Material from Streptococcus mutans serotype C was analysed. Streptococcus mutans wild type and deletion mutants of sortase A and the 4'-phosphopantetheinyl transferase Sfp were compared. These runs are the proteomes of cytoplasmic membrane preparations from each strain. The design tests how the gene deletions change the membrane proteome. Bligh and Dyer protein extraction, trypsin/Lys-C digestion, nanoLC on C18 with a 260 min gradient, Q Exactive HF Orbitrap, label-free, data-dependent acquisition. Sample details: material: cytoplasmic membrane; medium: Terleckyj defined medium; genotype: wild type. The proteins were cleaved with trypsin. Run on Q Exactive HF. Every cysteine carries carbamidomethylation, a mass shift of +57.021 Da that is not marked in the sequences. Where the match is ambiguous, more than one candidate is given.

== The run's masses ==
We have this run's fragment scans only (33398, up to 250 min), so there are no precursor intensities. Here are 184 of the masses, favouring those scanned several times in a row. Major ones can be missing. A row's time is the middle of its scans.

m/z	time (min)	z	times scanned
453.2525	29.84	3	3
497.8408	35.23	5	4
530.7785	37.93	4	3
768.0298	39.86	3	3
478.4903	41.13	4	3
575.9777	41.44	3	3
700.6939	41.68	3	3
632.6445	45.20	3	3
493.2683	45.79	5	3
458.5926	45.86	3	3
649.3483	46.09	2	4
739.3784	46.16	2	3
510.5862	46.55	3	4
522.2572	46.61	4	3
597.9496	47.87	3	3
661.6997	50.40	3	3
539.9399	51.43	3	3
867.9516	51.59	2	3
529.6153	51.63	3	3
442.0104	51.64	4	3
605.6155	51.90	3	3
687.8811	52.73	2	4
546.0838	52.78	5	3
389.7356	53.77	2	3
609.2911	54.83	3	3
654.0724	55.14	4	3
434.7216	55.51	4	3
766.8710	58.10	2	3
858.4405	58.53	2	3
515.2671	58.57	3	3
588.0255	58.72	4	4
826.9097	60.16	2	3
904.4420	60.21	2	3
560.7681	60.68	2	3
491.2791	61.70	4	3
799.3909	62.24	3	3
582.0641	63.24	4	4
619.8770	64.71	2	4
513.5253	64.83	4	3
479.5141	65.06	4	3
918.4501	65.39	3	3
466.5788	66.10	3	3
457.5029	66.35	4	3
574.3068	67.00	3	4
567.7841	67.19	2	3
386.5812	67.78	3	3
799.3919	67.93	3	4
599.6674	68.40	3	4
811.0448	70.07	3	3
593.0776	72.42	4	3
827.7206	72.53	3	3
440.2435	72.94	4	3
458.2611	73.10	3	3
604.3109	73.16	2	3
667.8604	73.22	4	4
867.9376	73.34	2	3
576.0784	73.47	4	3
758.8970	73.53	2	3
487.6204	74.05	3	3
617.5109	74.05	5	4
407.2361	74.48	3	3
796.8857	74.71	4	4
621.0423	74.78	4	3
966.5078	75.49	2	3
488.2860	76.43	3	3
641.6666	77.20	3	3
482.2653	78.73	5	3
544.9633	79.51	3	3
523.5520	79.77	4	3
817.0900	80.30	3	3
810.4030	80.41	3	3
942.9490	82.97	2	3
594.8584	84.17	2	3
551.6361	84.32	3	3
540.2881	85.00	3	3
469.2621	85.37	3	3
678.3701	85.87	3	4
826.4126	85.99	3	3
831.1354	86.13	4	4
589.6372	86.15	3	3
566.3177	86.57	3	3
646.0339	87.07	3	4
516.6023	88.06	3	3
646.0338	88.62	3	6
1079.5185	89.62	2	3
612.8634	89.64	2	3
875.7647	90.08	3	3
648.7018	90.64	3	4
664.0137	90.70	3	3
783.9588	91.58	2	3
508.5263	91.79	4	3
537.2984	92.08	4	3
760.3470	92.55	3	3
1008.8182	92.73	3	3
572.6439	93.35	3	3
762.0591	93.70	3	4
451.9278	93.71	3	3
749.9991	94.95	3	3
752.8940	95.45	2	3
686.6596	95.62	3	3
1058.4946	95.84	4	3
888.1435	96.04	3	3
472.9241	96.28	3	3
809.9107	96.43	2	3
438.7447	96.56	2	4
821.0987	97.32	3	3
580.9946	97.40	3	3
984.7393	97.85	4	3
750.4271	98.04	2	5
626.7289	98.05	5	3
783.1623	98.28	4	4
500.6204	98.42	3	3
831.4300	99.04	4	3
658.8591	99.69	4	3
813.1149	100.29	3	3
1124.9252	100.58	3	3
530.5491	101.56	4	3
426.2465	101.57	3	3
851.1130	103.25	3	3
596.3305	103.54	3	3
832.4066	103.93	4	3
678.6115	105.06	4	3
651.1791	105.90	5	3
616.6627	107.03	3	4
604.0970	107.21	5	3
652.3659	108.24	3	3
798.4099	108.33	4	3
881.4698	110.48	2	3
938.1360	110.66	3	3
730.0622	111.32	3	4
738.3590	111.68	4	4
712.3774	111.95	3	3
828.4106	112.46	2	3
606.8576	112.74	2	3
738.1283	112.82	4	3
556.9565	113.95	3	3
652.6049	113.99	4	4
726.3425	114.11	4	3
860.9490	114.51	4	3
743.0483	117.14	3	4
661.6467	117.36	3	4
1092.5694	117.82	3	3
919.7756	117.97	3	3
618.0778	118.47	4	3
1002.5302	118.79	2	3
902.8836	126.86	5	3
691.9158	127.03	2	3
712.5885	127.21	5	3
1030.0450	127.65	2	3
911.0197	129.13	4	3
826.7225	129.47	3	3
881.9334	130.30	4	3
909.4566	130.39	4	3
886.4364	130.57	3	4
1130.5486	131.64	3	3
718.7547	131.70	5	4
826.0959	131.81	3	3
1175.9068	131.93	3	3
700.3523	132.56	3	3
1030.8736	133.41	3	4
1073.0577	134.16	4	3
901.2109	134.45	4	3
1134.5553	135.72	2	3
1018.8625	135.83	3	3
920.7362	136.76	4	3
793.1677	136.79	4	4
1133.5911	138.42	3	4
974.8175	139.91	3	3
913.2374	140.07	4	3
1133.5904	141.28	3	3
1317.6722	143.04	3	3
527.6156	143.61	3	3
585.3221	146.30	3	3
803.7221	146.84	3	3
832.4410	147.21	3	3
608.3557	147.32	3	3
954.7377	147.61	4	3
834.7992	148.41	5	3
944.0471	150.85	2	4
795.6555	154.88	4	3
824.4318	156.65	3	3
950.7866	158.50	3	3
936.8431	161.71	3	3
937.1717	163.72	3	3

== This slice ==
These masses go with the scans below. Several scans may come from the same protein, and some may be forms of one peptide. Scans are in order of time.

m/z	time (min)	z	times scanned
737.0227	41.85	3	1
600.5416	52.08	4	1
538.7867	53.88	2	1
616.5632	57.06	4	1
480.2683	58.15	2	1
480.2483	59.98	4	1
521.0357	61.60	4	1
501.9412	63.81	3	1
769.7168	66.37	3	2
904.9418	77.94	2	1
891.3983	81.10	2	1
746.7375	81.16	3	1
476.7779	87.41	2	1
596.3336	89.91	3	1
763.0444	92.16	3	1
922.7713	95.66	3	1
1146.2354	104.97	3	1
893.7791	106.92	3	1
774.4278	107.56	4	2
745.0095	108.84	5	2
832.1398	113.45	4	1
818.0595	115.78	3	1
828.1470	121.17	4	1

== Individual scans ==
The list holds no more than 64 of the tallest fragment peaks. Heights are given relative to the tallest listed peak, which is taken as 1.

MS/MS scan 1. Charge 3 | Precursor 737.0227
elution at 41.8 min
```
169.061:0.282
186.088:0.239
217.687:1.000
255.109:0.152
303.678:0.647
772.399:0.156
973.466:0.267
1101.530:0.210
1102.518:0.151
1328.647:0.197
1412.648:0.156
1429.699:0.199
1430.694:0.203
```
Candidate: GQSATATYTNLQNSYYNGKK 0.90
From: Major cell-surface adhesin PAc (pac, P11657) (or a close relative)
Peak identities:
169.06  b2-NH3
186.09  b2
255.11  b3-H2O
772.40  y6
973.47  y8
1101.53  y9
1328.65  y11
1429.70  y12
1430.69  y12 M+1

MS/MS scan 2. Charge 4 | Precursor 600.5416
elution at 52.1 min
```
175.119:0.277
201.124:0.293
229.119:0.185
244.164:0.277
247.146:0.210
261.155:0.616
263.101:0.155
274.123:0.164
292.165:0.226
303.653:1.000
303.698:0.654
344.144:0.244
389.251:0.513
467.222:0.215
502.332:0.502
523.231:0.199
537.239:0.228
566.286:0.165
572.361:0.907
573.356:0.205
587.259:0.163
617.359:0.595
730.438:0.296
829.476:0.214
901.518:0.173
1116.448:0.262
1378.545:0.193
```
Candidate: KYPNSSHYSVEDFDLDIKNK 0.90
From: Multiple sugar-binding transport ATP-binding protein MsmK (msmK, Q00752)
Peak identities:
261.16  y2
292.17  b2
344.14  internal-VED
389.25  y3
502.33  y4
617.36  y5
730.44  y6

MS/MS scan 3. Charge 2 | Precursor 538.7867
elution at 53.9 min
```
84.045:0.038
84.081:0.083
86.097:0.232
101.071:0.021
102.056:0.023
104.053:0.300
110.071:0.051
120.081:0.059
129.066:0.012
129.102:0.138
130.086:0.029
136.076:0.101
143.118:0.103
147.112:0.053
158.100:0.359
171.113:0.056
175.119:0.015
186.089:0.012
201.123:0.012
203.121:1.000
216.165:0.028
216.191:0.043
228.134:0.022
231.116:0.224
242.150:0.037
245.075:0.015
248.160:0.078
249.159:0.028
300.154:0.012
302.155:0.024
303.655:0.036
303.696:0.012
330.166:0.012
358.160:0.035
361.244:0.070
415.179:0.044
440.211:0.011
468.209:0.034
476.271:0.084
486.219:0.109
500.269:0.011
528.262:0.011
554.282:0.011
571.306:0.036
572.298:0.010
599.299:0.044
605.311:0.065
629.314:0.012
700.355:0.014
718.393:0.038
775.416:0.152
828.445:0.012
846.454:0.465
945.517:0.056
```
Candidate: MVAGLEDITK 0.99
From: Multiple sugar-binding transport ATP-binding protein MsmK (msmK, Q00752)
Peak identities:
84.05  immonium E-H2O
84.08  immonium K-NH3
86.10  immonium L/I
101.07  internal-AG-CO
102.06  immonium E
104.05  immonium M
129.07  internal-AG
129.10  y1-H2O
130.09  y1-NH3
143.12  internal-VA-CO
147.11  y1
171.11  internal-VA
203.12  a2
228.13  internal-VAG
231.12  b2
242.15  internal-AGL
245.08  internal-ED
248.16  y2
300.15  internal-GLE
302.16  b3
330.17  internal-DIT
358.16  internal-LED
361.24  y3
415.18  internal-GLED
476.27  y4
605.31  y5
718.39  y6
775.42  y7
828.45  y8-H2O
846.45  y8
945.52  y9

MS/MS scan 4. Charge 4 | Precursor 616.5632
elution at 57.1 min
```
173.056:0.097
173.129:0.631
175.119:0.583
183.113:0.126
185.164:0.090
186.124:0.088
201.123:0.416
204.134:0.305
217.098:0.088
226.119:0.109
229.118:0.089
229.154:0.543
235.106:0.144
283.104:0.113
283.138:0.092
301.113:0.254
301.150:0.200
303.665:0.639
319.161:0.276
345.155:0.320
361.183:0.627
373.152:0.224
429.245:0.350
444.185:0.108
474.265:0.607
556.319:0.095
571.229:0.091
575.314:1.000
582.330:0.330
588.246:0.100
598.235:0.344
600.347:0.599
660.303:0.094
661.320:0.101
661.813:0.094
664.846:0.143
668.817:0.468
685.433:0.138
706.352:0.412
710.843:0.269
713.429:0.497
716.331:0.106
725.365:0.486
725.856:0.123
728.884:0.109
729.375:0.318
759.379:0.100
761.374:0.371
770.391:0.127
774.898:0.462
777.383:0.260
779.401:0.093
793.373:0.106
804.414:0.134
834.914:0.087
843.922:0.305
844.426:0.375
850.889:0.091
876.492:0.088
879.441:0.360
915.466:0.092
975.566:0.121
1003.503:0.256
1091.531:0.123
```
Candidate: RIGATTIYVTHDQTEAMTLADR 0.99
From: Multiple sugar-binding transport ATP-binding protein MsmK (msmK, Q00752)
Peak identities:
173.13  internal-VT-CO
175.12  y1
183.11  internal-VT-H2O
201.12  internal-VT
361.18  y3
474.27  y4
575.31  y5
582.33  b6-H2O
600.35  b6
664.85  b12++
685.43  a7
706.35  y6
713.43  b7
725.37  b20+++
728.88  b13++
759.38  y7-H2O
770.39  b14-H2O++
777.38  y7
779.40  b14++
834.91  b15-H2O++
843.92  b15++
844.43  b15++ M+1
876.49  b8
879.44  b16++
975.57  b9

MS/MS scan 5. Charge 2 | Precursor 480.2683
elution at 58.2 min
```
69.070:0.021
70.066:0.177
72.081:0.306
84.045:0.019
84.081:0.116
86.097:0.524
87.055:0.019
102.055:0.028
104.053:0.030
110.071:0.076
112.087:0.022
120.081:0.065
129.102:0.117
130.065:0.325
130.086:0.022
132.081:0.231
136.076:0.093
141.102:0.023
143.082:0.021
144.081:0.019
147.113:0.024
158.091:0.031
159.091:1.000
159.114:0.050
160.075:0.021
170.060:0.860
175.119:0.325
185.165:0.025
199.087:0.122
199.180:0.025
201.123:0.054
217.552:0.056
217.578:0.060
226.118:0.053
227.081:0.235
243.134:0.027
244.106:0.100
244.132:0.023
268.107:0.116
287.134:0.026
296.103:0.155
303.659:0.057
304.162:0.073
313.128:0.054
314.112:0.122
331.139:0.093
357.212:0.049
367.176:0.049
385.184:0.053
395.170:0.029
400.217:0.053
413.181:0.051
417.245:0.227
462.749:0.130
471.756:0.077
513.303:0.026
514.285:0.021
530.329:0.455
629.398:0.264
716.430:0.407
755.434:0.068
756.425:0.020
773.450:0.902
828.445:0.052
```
Candidate: WGSVLLER 0.99
From: Major cell-surface adhesin PAc (pac, P11657) (or a close relative)
Peak identities:
72.08  immonium V
84.05  immonium E-H2O
86.10  immonium L/I
102.06  immonium E
112.09  immonium R-NH3
158.09  y1-NH3
159.09  immonium W
175.12  y1
243.13  internal-LE
244.11  b2
287.13  y2-NH3
304.16  y2
313.13  b3-H2O
331.14  b3
357.21  internal-GSVL
400.22  y3-NH3
417.25  y3
471.76  p-NH3++
513.30  y4-NH3
530.33  y4
629.40  y5
716.43  y6
755.43  y7-H2O
756.43  y7-NH3
773.45  y7

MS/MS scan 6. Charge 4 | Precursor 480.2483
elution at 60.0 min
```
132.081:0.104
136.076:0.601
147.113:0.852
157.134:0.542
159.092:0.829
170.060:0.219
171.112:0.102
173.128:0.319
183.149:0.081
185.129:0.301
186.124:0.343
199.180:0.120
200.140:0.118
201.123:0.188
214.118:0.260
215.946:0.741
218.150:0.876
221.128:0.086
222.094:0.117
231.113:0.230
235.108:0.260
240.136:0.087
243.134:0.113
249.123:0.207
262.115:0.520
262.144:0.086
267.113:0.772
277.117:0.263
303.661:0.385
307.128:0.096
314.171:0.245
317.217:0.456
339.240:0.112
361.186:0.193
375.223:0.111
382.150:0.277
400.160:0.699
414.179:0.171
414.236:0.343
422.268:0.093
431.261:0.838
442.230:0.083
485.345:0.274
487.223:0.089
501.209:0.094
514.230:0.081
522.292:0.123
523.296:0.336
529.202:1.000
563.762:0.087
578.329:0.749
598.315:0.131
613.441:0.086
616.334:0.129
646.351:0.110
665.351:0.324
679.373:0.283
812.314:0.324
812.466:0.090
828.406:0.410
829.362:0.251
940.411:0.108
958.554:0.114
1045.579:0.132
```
Candidate: DFHEPGEKVSLTFNVAK 0.99
From: Multiple sugar-binding transport ATP-binding protein MsmK (msmK, Q00752)
Peak identities:
147.11  y1
200.14  y2-H2O
201.12  y2-NH3
218.15  y2
235.11  a2
317.22  y3
361.19  internal-FNV
382.15  b3-H2O
400.16  b3
414.18  internal-FHE
414.24  y4-NH3
431.26  y4
501.21  a4
529.20  b4
563.76  b10++
578.33  y5
598.32  internal-PGEKVS
679.37  y6
812.31  b7
940.41  b8
Likely interfering peptide: ALEFEVWSDTEKPIKK (4+, m/z 480.76): b2 185.13, b3 314.17, y4 485.35, y5 613.44, y8 958.55, y9 1045.58

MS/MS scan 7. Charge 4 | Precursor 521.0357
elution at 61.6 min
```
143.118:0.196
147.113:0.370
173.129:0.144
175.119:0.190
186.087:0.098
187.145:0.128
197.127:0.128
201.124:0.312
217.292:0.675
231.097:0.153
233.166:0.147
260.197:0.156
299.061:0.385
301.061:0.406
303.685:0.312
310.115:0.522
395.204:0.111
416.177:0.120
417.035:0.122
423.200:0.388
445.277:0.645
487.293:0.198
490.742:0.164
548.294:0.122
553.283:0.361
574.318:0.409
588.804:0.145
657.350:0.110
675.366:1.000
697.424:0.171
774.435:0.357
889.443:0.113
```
Candidate: DGHLVSKDGLTIAVTEGQLK 0.90
From: Multiple sugar-binding transport ATP-binding protein MsmK (msmK, Q00752)
Peak identities:
147.11  y1
173.13  internal-VT-CO
186.09  internal-GQ
201.12  internal-VT
231.10  internal-TE
260.20  y2
310.12  b3
395.20  a4
416.18  internal-TEGQ
423.20  b4
445.28  y4
553.28  b11-H2O++
574.32  y5
657.35  y6-H2O
675.37  y6
774.44  y7

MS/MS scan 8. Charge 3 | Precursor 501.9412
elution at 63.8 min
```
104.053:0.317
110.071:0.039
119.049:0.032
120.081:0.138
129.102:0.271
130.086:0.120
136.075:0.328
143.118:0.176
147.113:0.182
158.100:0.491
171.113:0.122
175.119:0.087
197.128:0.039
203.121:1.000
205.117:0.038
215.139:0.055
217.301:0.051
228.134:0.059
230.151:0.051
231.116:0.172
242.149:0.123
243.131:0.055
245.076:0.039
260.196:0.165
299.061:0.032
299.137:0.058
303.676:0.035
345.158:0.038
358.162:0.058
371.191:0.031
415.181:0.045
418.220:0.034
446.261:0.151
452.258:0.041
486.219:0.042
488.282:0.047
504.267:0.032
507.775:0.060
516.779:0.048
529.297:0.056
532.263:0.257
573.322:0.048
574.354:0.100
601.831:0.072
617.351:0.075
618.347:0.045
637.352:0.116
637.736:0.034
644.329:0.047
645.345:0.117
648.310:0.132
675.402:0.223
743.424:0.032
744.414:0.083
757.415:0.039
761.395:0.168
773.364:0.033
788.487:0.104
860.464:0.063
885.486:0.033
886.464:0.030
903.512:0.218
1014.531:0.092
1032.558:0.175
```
Against scan 3, the neutral mass is about 427.24 Da heavier. The peaks in common include that scan's b2 and y1. Moved by the same mass: scan 3's y2 to 675.40 (y6 here), y3 to 788.49 (y7 here), y4 to 903.51 (y8 here), y5 to 1032.56 (y9 here).
Candidate: MVAGLEDITKGELK 0.99
From: Multiple sugar-binding transport ATP-binding protein MsmK (msmK, Q00752)
Peak identities:
104.05  immonium M
129.10  y1-H2O
130.09  y1-NH3
143.12  internal-VA-CO
147.11  y1
171.11  internal-VA
197.13  internal-IT-H2O
203.12  a2
215.14  internal-IT
228.13  internal-VAG
230.15  internal-TK
231.12  b2
242.15  internal-AGL
243.13  internal-LE
245.08  internal-ED
260.20  y2
358.16  internal-LED
371.19  internal-AGLE
415.18  internal-GLED
446.26  y4
452.26  y8++
507.78  y9-H2O++
516.78  y9++
573.32  y10++
574.35  y5
601.83  y11++
637.35  y12++
675.40  y6
788.49  y7
903.51  y8
1032.56  y9
Likely interfering peptide: RFNNIVICAIER (3+, m/z 502.28): y1 175.12, b3 418.22, y4 488.28, b4 532.26, b5 645.35, y5 648.31, b6 744.41, y6 761.40, y7 860.46

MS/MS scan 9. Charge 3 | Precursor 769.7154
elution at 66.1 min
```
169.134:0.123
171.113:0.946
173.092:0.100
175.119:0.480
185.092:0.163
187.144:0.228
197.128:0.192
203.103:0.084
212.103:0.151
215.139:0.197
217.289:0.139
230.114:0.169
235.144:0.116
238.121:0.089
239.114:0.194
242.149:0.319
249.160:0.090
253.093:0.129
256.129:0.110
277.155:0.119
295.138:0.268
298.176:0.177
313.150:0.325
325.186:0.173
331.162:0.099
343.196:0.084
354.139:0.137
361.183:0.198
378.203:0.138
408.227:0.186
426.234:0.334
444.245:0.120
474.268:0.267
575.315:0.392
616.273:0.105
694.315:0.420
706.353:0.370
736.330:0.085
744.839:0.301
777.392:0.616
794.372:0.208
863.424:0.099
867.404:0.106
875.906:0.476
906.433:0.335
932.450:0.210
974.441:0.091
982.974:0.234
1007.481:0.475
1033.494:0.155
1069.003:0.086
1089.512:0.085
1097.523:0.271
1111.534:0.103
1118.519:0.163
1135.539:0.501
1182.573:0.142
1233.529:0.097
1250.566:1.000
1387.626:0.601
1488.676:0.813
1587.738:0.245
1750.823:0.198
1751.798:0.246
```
Relative to scan 4, the neutral mass is about 156.10 Da lighter. Recurring here: scan 4's y1, y3, y4, y5, y6 and y7. Moved by the same mass: scan 4's b6 to 444.25 (b5 here).
Candidate: IGATTIYVTHDQTEAMTLADR 0.99
From: Multiple sugar-binding transport ATP-binding protein MsmK (msmK, Q00752)
Peak identities:
171.11  b2
173.09  internal-AT
175.12  y1
185.09  internal-TT-H2O
187.14  internal-TI-CO
197.13  internal-TI-H2O
203.10  internal-TT
212.10  internal-QT-H2O
215.14  internal-TI
230.11  internal-QT
239.11  internal-TH
242.15  b3
249.16  internal-IY-CO
253.09  internal-HD
277.16  internal-IY
325.19  b4-H2O
331.16  internal-GATT
343.20  b4
354.14  internal-THD
361.18  y3
378.20  internal-TIY
426.23  b5-H2O
444.25  b5
474.27  y4
575.32  y5
694.32  y12++
706.35  y6
736.33  y13-NH3++
744.84  y13++
777.39  y7
794.37  y14++
875.91  y15++
906.43  y8
932.45  y16++
982.97  y17++
1007.48  y9
1033.49  y18++
1069.00  y19++
1097.52  y20++
1118.52  y10-NH3
1135.54  y10
1233.53  y11-NH3
1250.57  y11
1387.63  y12
1488.68  y13
1587.74  y14

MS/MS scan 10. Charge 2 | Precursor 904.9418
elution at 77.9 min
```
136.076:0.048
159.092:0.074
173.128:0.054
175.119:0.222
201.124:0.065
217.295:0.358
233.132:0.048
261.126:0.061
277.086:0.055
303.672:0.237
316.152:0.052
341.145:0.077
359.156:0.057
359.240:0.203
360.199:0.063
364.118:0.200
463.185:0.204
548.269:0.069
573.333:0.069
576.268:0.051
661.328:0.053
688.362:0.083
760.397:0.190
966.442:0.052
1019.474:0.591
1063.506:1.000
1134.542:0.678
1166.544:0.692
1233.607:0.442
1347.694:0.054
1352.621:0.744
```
Candidate: VSEM(+15.99)IVAPYDDVDALR 0.99
From: N5-carboxyaminoimidazole ribonucleotide synthase (purK, Q8DWJ4)
Peak identities:
136.08  immonium Y
175.12  y1
233.13  internal-M(+15.99)I-CO
261.13  internal-M(+15.99)I
277.09  internal-EM(+15.99)
316.15  b3
359.24  y3
364.12  internal-SEM(+15.99)
463.19  b4
573.33  y5
576.27  b5
688.36  y6
966.44  y8
1063.51  y9
1134.54  y10
1233.61  y11
Likely interfering peptide: AGETVWFGSDVGQVSDR (2+, m/z 905.42): b4 359.16, y6 661.33, y7 760.40, y10 1019.47, y11 1166.54, y12 1352.62

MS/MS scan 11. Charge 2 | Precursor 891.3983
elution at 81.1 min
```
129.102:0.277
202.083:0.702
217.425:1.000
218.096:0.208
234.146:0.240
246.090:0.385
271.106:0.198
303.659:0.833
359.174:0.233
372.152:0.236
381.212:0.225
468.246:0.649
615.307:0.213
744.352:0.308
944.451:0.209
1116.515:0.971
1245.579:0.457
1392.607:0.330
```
Candidate: SNSTFEGDSIEFSFSK 0.99
From: Bacitracin synthetase (bacD, Q8DTJ8)
Peak identities:
129.10  y1-H2O
202.08  b2
234.15  y2
271.11  b3-H2O
372.15  b4-H2O
381.21  y3
468.25  y4
615.31  y5
744.35  y6
1116.52  y10
1245.58  y11
1392.61  y12

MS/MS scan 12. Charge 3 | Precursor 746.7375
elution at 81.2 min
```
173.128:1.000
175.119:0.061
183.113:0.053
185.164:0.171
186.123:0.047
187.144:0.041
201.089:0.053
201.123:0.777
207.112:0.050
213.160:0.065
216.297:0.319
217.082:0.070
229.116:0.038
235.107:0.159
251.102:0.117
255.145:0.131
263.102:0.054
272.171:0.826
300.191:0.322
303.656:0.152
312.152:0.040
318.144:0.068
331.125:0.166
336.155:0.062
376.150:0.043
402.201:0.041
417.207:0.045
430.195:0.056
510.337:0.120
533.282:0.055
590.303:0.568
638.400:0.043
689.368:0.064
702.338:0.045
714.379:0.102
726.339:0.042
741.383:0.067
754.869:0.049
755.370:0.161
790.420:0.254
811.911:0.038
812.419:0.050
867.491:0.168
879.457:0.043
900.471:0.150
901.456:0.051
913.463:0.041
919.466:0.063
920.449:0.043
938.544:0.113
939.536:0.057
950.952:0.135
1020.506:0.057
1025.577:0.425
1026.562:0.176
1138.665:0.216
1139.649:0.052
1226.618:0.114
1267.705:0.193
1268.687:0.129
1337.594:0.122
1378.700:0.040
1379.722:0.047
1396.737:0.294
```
Candidate: SLVLSENVEELSATQQHLIK 0.99
From: Bacitracin synthetase (bacD, Q8DTJ8)
Peak identities:
173.13  a2
183.11  b2-H2O
185.16  internal-LV-CO
187.14  y3++
201.12  b2
213.16  internal-LV
217.08  internal-SE
229.12  internal-VE
300.19  b3
331.13  internal-SEN
430.20  internal-SENV
510.34  y4
638.40  y5
867.49  y7
913.46  y16++
938.54  y8
1025.58  y9
1138.67  y10
1267.71  y11
1379.72  y12-NH3
1396.74  y12
Likely interfering peptide: YATVKPIRDEDGYIYDYETVGNFPR (4+, m/z 746.11): y1 175.12, b2 235.11, y2 272.17, b3 336.16, y4 533.28, y5 590.30, y6 689.37, y7 790.42, y8 919.47

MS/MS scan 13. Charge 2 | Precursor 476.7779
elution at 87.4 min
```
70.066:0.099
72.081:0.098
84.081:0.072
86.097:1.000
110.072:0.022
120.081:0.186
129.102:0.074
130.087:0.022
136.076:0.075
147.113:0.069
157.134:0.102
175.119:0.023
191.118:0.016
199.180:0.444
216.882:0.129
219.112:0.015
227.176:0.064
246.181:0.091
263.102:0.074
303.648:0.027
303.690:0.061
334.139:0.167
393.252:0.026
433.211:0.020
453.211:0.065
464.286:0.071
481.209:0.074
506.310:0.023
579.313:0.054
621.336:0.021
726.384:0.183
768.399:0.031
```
Candidate: LIFDAFVK 0.99
From: TetR/AcrR family transcriptional regulator (IGS65_005690, A0AAX1JZV8)
Peak identities:
72.08  immonium V
84.08  immonium K-NH3
86.10  immonium L/I
120.08  immonium F
129.10  y1-H2O
130.09  y1-NH3
147.11  y1
191.12  internal-AF-CO
199.18  a2
219.11  internal-AF
227.18  b2
246.18  y2
263.10  internal-FD
334.14  internal-FDA
393.25  y3
433.21  internal-DAFV
464.29  y4
481.21  internal-FDAF
579.31  y5
726.38  y6

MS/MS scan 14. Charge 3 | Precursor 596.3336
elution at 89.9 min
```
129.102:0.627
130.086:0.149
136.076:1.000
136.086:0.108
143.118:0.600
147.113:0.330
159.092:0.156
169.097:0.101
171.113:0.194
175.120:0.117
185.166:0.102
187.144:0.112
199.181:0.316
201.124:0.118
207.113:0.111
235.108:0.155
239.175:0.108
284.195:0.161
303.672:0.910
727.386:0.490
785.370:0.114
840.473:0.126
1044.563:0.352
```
Candidate: GILLTGSTGFLGCHLLK 0.90
From: Bacitracin synthetase (bacD, Q8DTJ8)
Peak identities:
129.10  y1-H2O
130.09  y1-NH3
143.12  a2
147.11  y1
171.11  b2
187.14  y3++
284.20  b3
727.39  y6
840.47  y7
1044.56  y9

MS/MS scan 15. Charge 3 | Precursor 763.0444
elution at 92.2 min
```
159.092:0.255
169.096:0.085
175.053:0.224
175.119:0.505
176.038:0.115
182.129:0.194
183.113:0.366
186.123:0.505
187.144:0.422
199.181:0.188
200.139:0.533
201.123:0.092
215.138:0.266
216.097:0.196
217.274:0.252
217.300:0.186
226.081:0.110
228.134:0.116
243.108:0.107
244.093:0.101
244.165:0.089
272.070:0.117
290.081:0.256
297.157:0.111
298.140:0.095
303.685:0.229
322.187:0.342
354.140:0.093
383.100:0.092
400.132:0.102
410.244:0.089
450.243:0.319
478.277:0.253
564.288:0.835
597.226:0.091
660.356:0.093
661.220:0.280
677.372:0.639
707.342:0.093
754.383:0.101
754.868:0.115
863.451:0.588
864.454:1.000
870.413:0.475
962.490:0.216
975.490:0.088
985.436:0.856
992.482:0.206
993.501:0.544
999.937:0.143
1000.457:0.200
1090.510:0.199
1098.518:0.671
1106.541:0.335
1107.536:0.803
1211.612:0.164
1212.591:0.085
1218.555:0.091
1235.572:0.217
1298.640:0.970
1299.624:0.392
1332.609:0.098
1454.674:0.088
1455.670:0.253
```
Candidate: no reliable match

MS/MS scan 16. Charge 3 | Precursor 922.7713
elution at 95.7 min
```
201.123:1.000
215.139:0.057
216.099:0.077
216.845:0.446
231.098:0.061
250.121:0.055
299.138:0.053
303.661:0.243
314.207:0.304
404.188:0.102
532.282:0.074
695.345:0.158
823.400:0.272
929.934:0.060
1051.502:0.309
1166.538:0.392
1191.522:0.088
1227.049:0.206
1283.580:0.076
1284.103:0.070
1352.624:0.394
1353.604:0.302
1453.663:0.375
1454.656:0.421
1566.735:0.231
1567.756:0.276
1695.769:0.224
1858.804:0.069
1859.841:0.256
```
Candidate: TVLAGSTN(+0.98)YYELTWDLDQYKNDR 0.85
From: Major cell-surface adhesin PAc (pac, P11657) (or a close relative)
Peak identities:
201.12  b2
215.14  internal-LT
216.10  internal-AGS
314.21  b3
404.19  y3
532.28  y4
695.35  y5
823.40  y6
929.93  y14++
1051.50  y8
1166.54  y9
1191.52  y19++
1227.05  y20++
1283.58  y21++
1352.62  y10
1453.66  y11
1454.66  y11 M+1
1566.74  y12
1695.77  y13

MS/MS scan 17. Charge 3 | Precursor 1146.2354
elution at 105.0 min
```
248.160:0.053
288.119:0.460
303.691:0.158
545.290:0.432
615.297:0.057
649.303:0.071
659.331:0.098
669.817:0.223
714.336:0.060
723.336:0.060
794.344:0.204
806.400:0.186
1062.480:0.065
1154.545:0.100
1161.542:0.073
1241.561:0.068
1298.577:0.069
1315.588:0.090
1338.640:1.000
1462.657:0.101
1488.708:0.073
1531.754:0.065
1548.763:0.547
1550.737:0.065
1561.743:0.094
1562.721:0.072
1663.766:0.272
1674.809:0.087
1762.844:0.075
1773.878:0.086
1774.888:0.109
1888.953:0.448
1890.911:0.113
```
Candidate: TADLPAGRDETTSFVLVDPLPSGYQFNPEATK 0.90
From: Major cell-surface adhesin PAc (pac, P11657) (or a close relative)
Peak identities:
248.16  y2
288.12  b3
545.29  y5
649.30  b13-H2O++
659.33  y6
669.82  y12++
723.34  b14-NH3++
806.40  y7
1154.55  y10
1241.56  y11
1298.58  b13-NH3
1315.59  b13
1338.64  y12
1462.66  b14
1531.75  y14-NH3
1548.76  y14
1550.74  b29-H2O++
1561.74  b15
1663.77  y15
1674.81  b16
1762.84  y16
1773.88  b17
1774.89  b17 M+1
1888.95  b18

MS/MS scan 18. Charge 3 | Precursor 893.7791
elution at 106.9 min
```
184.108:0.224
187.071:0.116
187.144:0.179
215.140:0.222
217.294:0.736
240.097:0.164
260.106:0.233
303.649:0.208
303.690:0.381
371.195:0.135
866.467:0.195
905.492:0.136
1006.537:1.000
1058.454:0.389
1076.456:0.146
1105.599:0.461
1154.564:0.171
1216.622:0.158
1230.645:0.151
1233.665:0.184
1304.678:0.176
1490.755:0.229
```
Candidate: QMIEQLSDMIDAAQVTTDDTVKVK 0.90
From: TetR/AcrR family transcriptional regulator (IGS65_005690, A0AAX1JZV8)
Peak identities:
187.07  internal-DA
260.11  b2
905.49  y8
1006.54  y9
1058.45  b9-H2O
1076.46  b9
1105.60  y10
1216.62  y11-NH3
1233.67  y11
1490.76  y14

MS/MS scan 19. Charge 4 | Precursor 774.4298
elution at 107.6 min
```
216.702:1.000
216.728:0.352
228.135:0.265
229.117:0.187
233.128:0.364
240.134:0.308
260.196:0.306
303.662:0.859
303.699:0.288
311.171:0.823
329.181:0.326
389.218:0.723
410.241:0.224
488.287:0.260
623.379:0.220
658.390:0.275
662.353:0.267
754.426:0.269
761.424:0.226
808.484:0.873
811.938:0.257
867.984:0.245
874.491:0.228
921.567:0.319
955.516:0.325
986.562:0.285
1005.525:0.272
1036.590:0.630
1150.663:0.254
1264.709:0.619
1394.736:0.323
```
Candidate: AGVTVAPYKVVTSSLDLEDLDLGKTYVLK 0.90
From: N5-carboxyaminoimidazole ribonucleotide synthase (purK, Q8DWJ4)
Peak identities:
228.14  b3
229.12  internal-LD
260.20  y2
311.17  b4-H2O
329.18  b4
389.22  internal-PYK
410.24  b5-H2O
488.29  internal-PYKV
623.38  y5
808.48  y7
867.98  y15++
921.57  y8
986.56  b10
1005.53  y18++
1036.59  y9
1264.71  y11

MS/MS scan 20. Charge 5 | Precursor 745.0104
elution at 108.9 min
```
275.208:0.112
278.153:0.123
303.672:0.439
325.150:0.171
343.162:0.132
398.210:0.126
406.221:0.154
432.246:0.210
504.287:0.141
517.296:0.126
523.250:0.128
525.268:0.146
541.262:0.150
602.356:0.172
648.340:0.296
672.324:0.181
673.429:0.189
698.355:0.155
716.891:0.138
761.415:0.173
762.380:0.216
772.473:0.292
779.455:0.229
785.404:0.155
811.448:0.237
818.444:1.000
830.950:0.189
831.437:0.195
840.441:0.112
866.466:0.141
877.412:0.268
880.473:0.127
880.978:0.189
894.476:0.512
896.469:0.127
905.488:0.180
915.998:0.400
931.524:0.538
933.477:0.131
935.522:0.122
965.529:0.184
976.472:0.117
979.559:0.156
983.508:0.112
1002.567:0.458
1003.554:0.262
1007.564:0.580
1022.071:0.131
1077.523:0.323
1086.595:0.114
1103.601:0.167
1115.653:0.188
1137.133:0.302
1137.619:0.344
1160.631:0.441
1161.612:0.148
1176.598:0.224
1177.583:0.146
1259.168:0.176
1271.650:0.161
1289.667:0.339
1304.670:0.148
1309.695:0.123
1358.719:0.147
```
Candidate: no confident match
Several fragments fit a peptide of similar m/z: SIEGTALGIMEQLK (2+, m/z 745.40): y4 517.30, y5 648.34, y7 818.44, y8 931.52, y9 1002.57, y11 1160.63

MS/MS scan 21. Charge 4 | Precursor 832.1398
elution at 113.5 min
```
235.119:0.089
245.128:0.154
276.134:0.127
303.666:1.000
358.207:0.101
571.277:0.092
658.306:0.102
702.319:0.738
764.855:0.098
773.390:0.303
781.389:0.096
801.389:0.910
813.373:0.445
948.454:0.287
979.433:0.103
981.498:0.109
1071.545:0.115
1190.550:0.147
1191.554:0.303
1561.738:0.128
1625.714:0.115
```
Candidate: DRDIAMVFQNYALYPHMSVYDNM(+15.99)AFGLK 0.55; else DRDIAMVFQNYALYPHM(+15.99)SVYDNMAFGLK 0.35
These differ only in where the modification sits.
From: Multiple sugar-binding transport ATP-binding protein MsmK (msmK, Q00752)
Peak identities (best match):
235.12  internal-PH
276.13  internal-FQ
571.28  b5
658.31  y17+++
702.32  b6
764.86  y13++
773.39  a7
801.39  b7
813.37  y14++
948.45  b8
1190.55  b10
1561.74  y14-CH4SO
1625.71  y14

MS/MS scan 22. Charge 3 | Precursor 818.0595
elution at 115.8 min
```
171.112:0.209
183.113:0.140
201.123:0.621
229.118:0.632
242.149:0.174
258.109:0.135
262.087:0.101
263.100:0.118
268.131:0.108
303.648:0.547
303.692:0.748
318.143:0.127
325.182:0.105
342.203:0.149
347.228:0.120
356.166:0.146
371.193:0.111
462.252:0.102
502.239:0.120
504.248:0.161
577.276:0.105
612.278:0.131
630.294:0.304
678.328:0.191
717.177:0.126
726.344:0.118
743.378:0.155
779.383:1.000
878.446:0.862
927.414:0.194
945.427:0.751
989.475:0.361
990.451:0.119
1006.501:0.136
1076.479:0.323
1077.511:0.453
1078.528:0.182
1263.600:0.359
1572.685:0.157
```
Compared with scan 18, this peptide measures about 227.16 Da lighter. Recurring here: that scan's b9. Moved by the same mass: scan 18's y8 to 678.33 (y6 here), y9 to 779.38 (y7 here), y10 to 878.45 (y8 here), y11 to 1006.50 (y9 here), y14 to 1263.60 (y12 here).
Candidate: QMIEQLSDMIDAAQVTTDDTVK 0.99
From: TetR/AcrR family transcriptional regulator (IGS65_005690, A0AAX1JZV8)
Peak identities:
183.11  internal-LS-H2O
201.12  internal-LS
229.12  internal-ID
242.15  internal-QL
258.11  internal-EQ
347.23  y3
356.17  b3-NH3
371.19  internal-IEQ
462.25  y4
502.24  b4
577.28  y5
612.28  b5-H2O
630.29  b5
678.33  y6
726.34  b6-NH3
743.38  b6
779.38  y7
878.45  y8
927.41  b8-H2O
945.43  b8
989.48  y9-NH3
1006.50  y9
1076.48  b9
1263.60  y12

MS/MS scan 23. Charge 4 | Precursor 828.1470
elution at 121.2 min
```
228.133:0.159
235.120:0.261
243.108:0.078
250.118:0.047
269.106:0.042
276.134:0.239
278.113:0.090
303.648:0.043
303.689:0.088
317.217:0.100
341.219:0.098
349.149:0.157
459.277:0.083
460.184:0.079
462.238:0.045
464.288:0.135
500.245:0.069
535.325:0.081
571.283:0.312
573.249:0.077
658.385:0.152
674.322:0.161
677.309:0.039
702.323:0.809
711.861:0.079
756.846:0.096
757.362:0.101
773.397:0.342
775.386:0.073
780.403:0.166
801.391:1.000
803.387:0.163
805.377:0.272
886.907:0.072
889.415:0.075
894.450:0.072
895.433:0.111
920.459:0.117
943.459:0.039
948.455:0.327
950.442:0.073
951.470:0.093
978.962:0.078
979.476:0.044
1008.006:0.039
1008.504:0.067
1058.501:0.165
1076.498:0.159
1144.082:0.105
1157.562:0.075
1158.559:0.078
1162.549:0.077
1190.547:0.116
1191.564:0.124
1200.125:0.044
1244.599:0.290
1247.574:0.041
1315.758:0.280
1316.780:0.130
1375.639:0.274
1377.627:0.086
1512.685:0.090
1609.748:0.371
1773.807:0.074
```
Candidate: DRDIAMVFQNYALYPHMSVYDNMAFGLK 0.99
From: Multiple sugar-binding transport ATP-binding protein MsmK (msmK, Q00752)
Peak identities:
235.12  internal-PH
243.11  internal-QN
250.12  internal-NY-CO
269.11  internal-HM
276.13  internal-FQ
278.11  internal-NY
317.22  y3
349.15  internal-NYA
464.29  y4
500.25  b4
535.33  y5
571.28  b5
677.31  b11++
702.32  b6
756.85  y13++
773.40  a7
780.40  y7
801.39  b7
805.38  y14++
886.91  y15++
895.43  y8
920.46  a8
943.46  y16++
948.46  b8
978.96  y17++
1058.50  y9
1076.50  b9
1157.56  y10
1158.56  y10 M+1
1190.55  b10
1244.60  y11
1375.64  y12
1512.69  y13
1609.75  y14

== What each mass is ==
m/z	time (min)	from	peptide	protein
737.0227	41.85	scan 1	GQSATATYTNLQNSYYNGKK	pac (or a close relative)
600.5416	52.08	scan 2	KYPNSSHYSVEDFDLDIKNK	msmK
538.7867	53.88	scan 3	MVAGLEDITK	msmK
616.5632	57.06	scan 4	RIGATTIYVTHDQTEAMTLADR	msmK
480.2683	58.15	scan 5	WGSVLLER	pac (or a close relative)
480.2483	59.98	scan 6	DFHEPGEKVSLTFNVAK	msmK
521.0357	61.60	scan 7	DGHLVSKDGLTIAVTEGQLK	msmK
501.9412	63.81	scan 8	MVAGLEDITKGELK	msmK
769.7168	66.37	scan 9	IGATTIYVTHDQTEAMTLADR	msmK
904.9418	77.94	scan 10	VSEM(+15.99)IVAPYDDVDALR	purK
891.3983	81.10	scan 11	SNSTFEGDSIEFSFSK	bacD
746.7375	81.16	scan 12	SLVLSENVEELSATQQHLIK	bacD
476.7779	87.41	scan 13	LIFDAFVK	TetR/AcrR family transcriptional regulator (A0AAX1JZV8)
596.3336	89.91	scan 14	GILLTGSTGFLGCHLLK	bacD
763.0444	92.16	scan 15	unlabelled	-
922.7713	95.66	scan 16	TVLAGSTN(+0.98)YYELTWDLDQYKNDR	pac (or a close relative)
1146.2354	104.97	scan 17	TADLPAGRDETTSFVLVDPLPSGYQFNPEATK	pac (or a close relative)
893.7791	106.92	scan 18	QMIEQLSDMIDAAQVTTDDTVKVK	TetR/AcrR family transcriptional regulator (A0AAX1JZV8)
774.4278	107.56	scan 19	AGVTVAPYKVVTSSLDLEDLDLGKTYVLK	purK
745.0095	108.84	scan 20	unlabelled	-
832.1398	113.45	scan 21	DRDIAMVFQNYALYPHMSVYDNM(+15.99)AFGLK (site uncertain)	msmK
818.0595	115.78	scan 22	QMIEQLSDMIDAAQVTTDDTVK	TetR/AcrR family transcriptional regulator (A0AAX1JZV8)
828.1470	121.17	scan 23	DRDIAMVFQNYALYPHMSVYDNMAFGLK	msmK

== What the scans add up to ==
- Scans 1, 5, 16 and 17: 4 peptides of Major cell-surface adhesin PAc (pac, P11657). These scans cover residues 594-621, 1032-1063 and 1174-1196 of its 1565 residues. Each could also come from a close relative.
- Scans 2, 3, 4, 6, 7, 8, 9, 21 and 23: 8 peptides of Multiple sugar-binding transport ATP-binding protein MsmK (msmK, Q00752). These scans cover residues 12-31, 50-63, 76-103, 184-205, 260-279 and 348-364 of its 377 residues.
- Scans 10 and 19: 2 peptides of N5-carboxyaminoimidazole ribonucleotide synthase (purK, Q8DWJ4). These scans cover residues 44-59 and 113-141 of its 363 residues.
- Scans 11, 12 and 14: 3 peptides of Bacitracin synthetase (bacD, Q8DTJ8). These scans cover residues 289-304, 987-1006 and 1099-1115 of its 1455 residues.
- Scans 13, 18 and 22: 3 peptides of TetR/AcrR family transcriptional regulator (IGS65_005690, A0AAX1JZV8). These scans cover residues 14-21 and 64-87 of its 203 residues.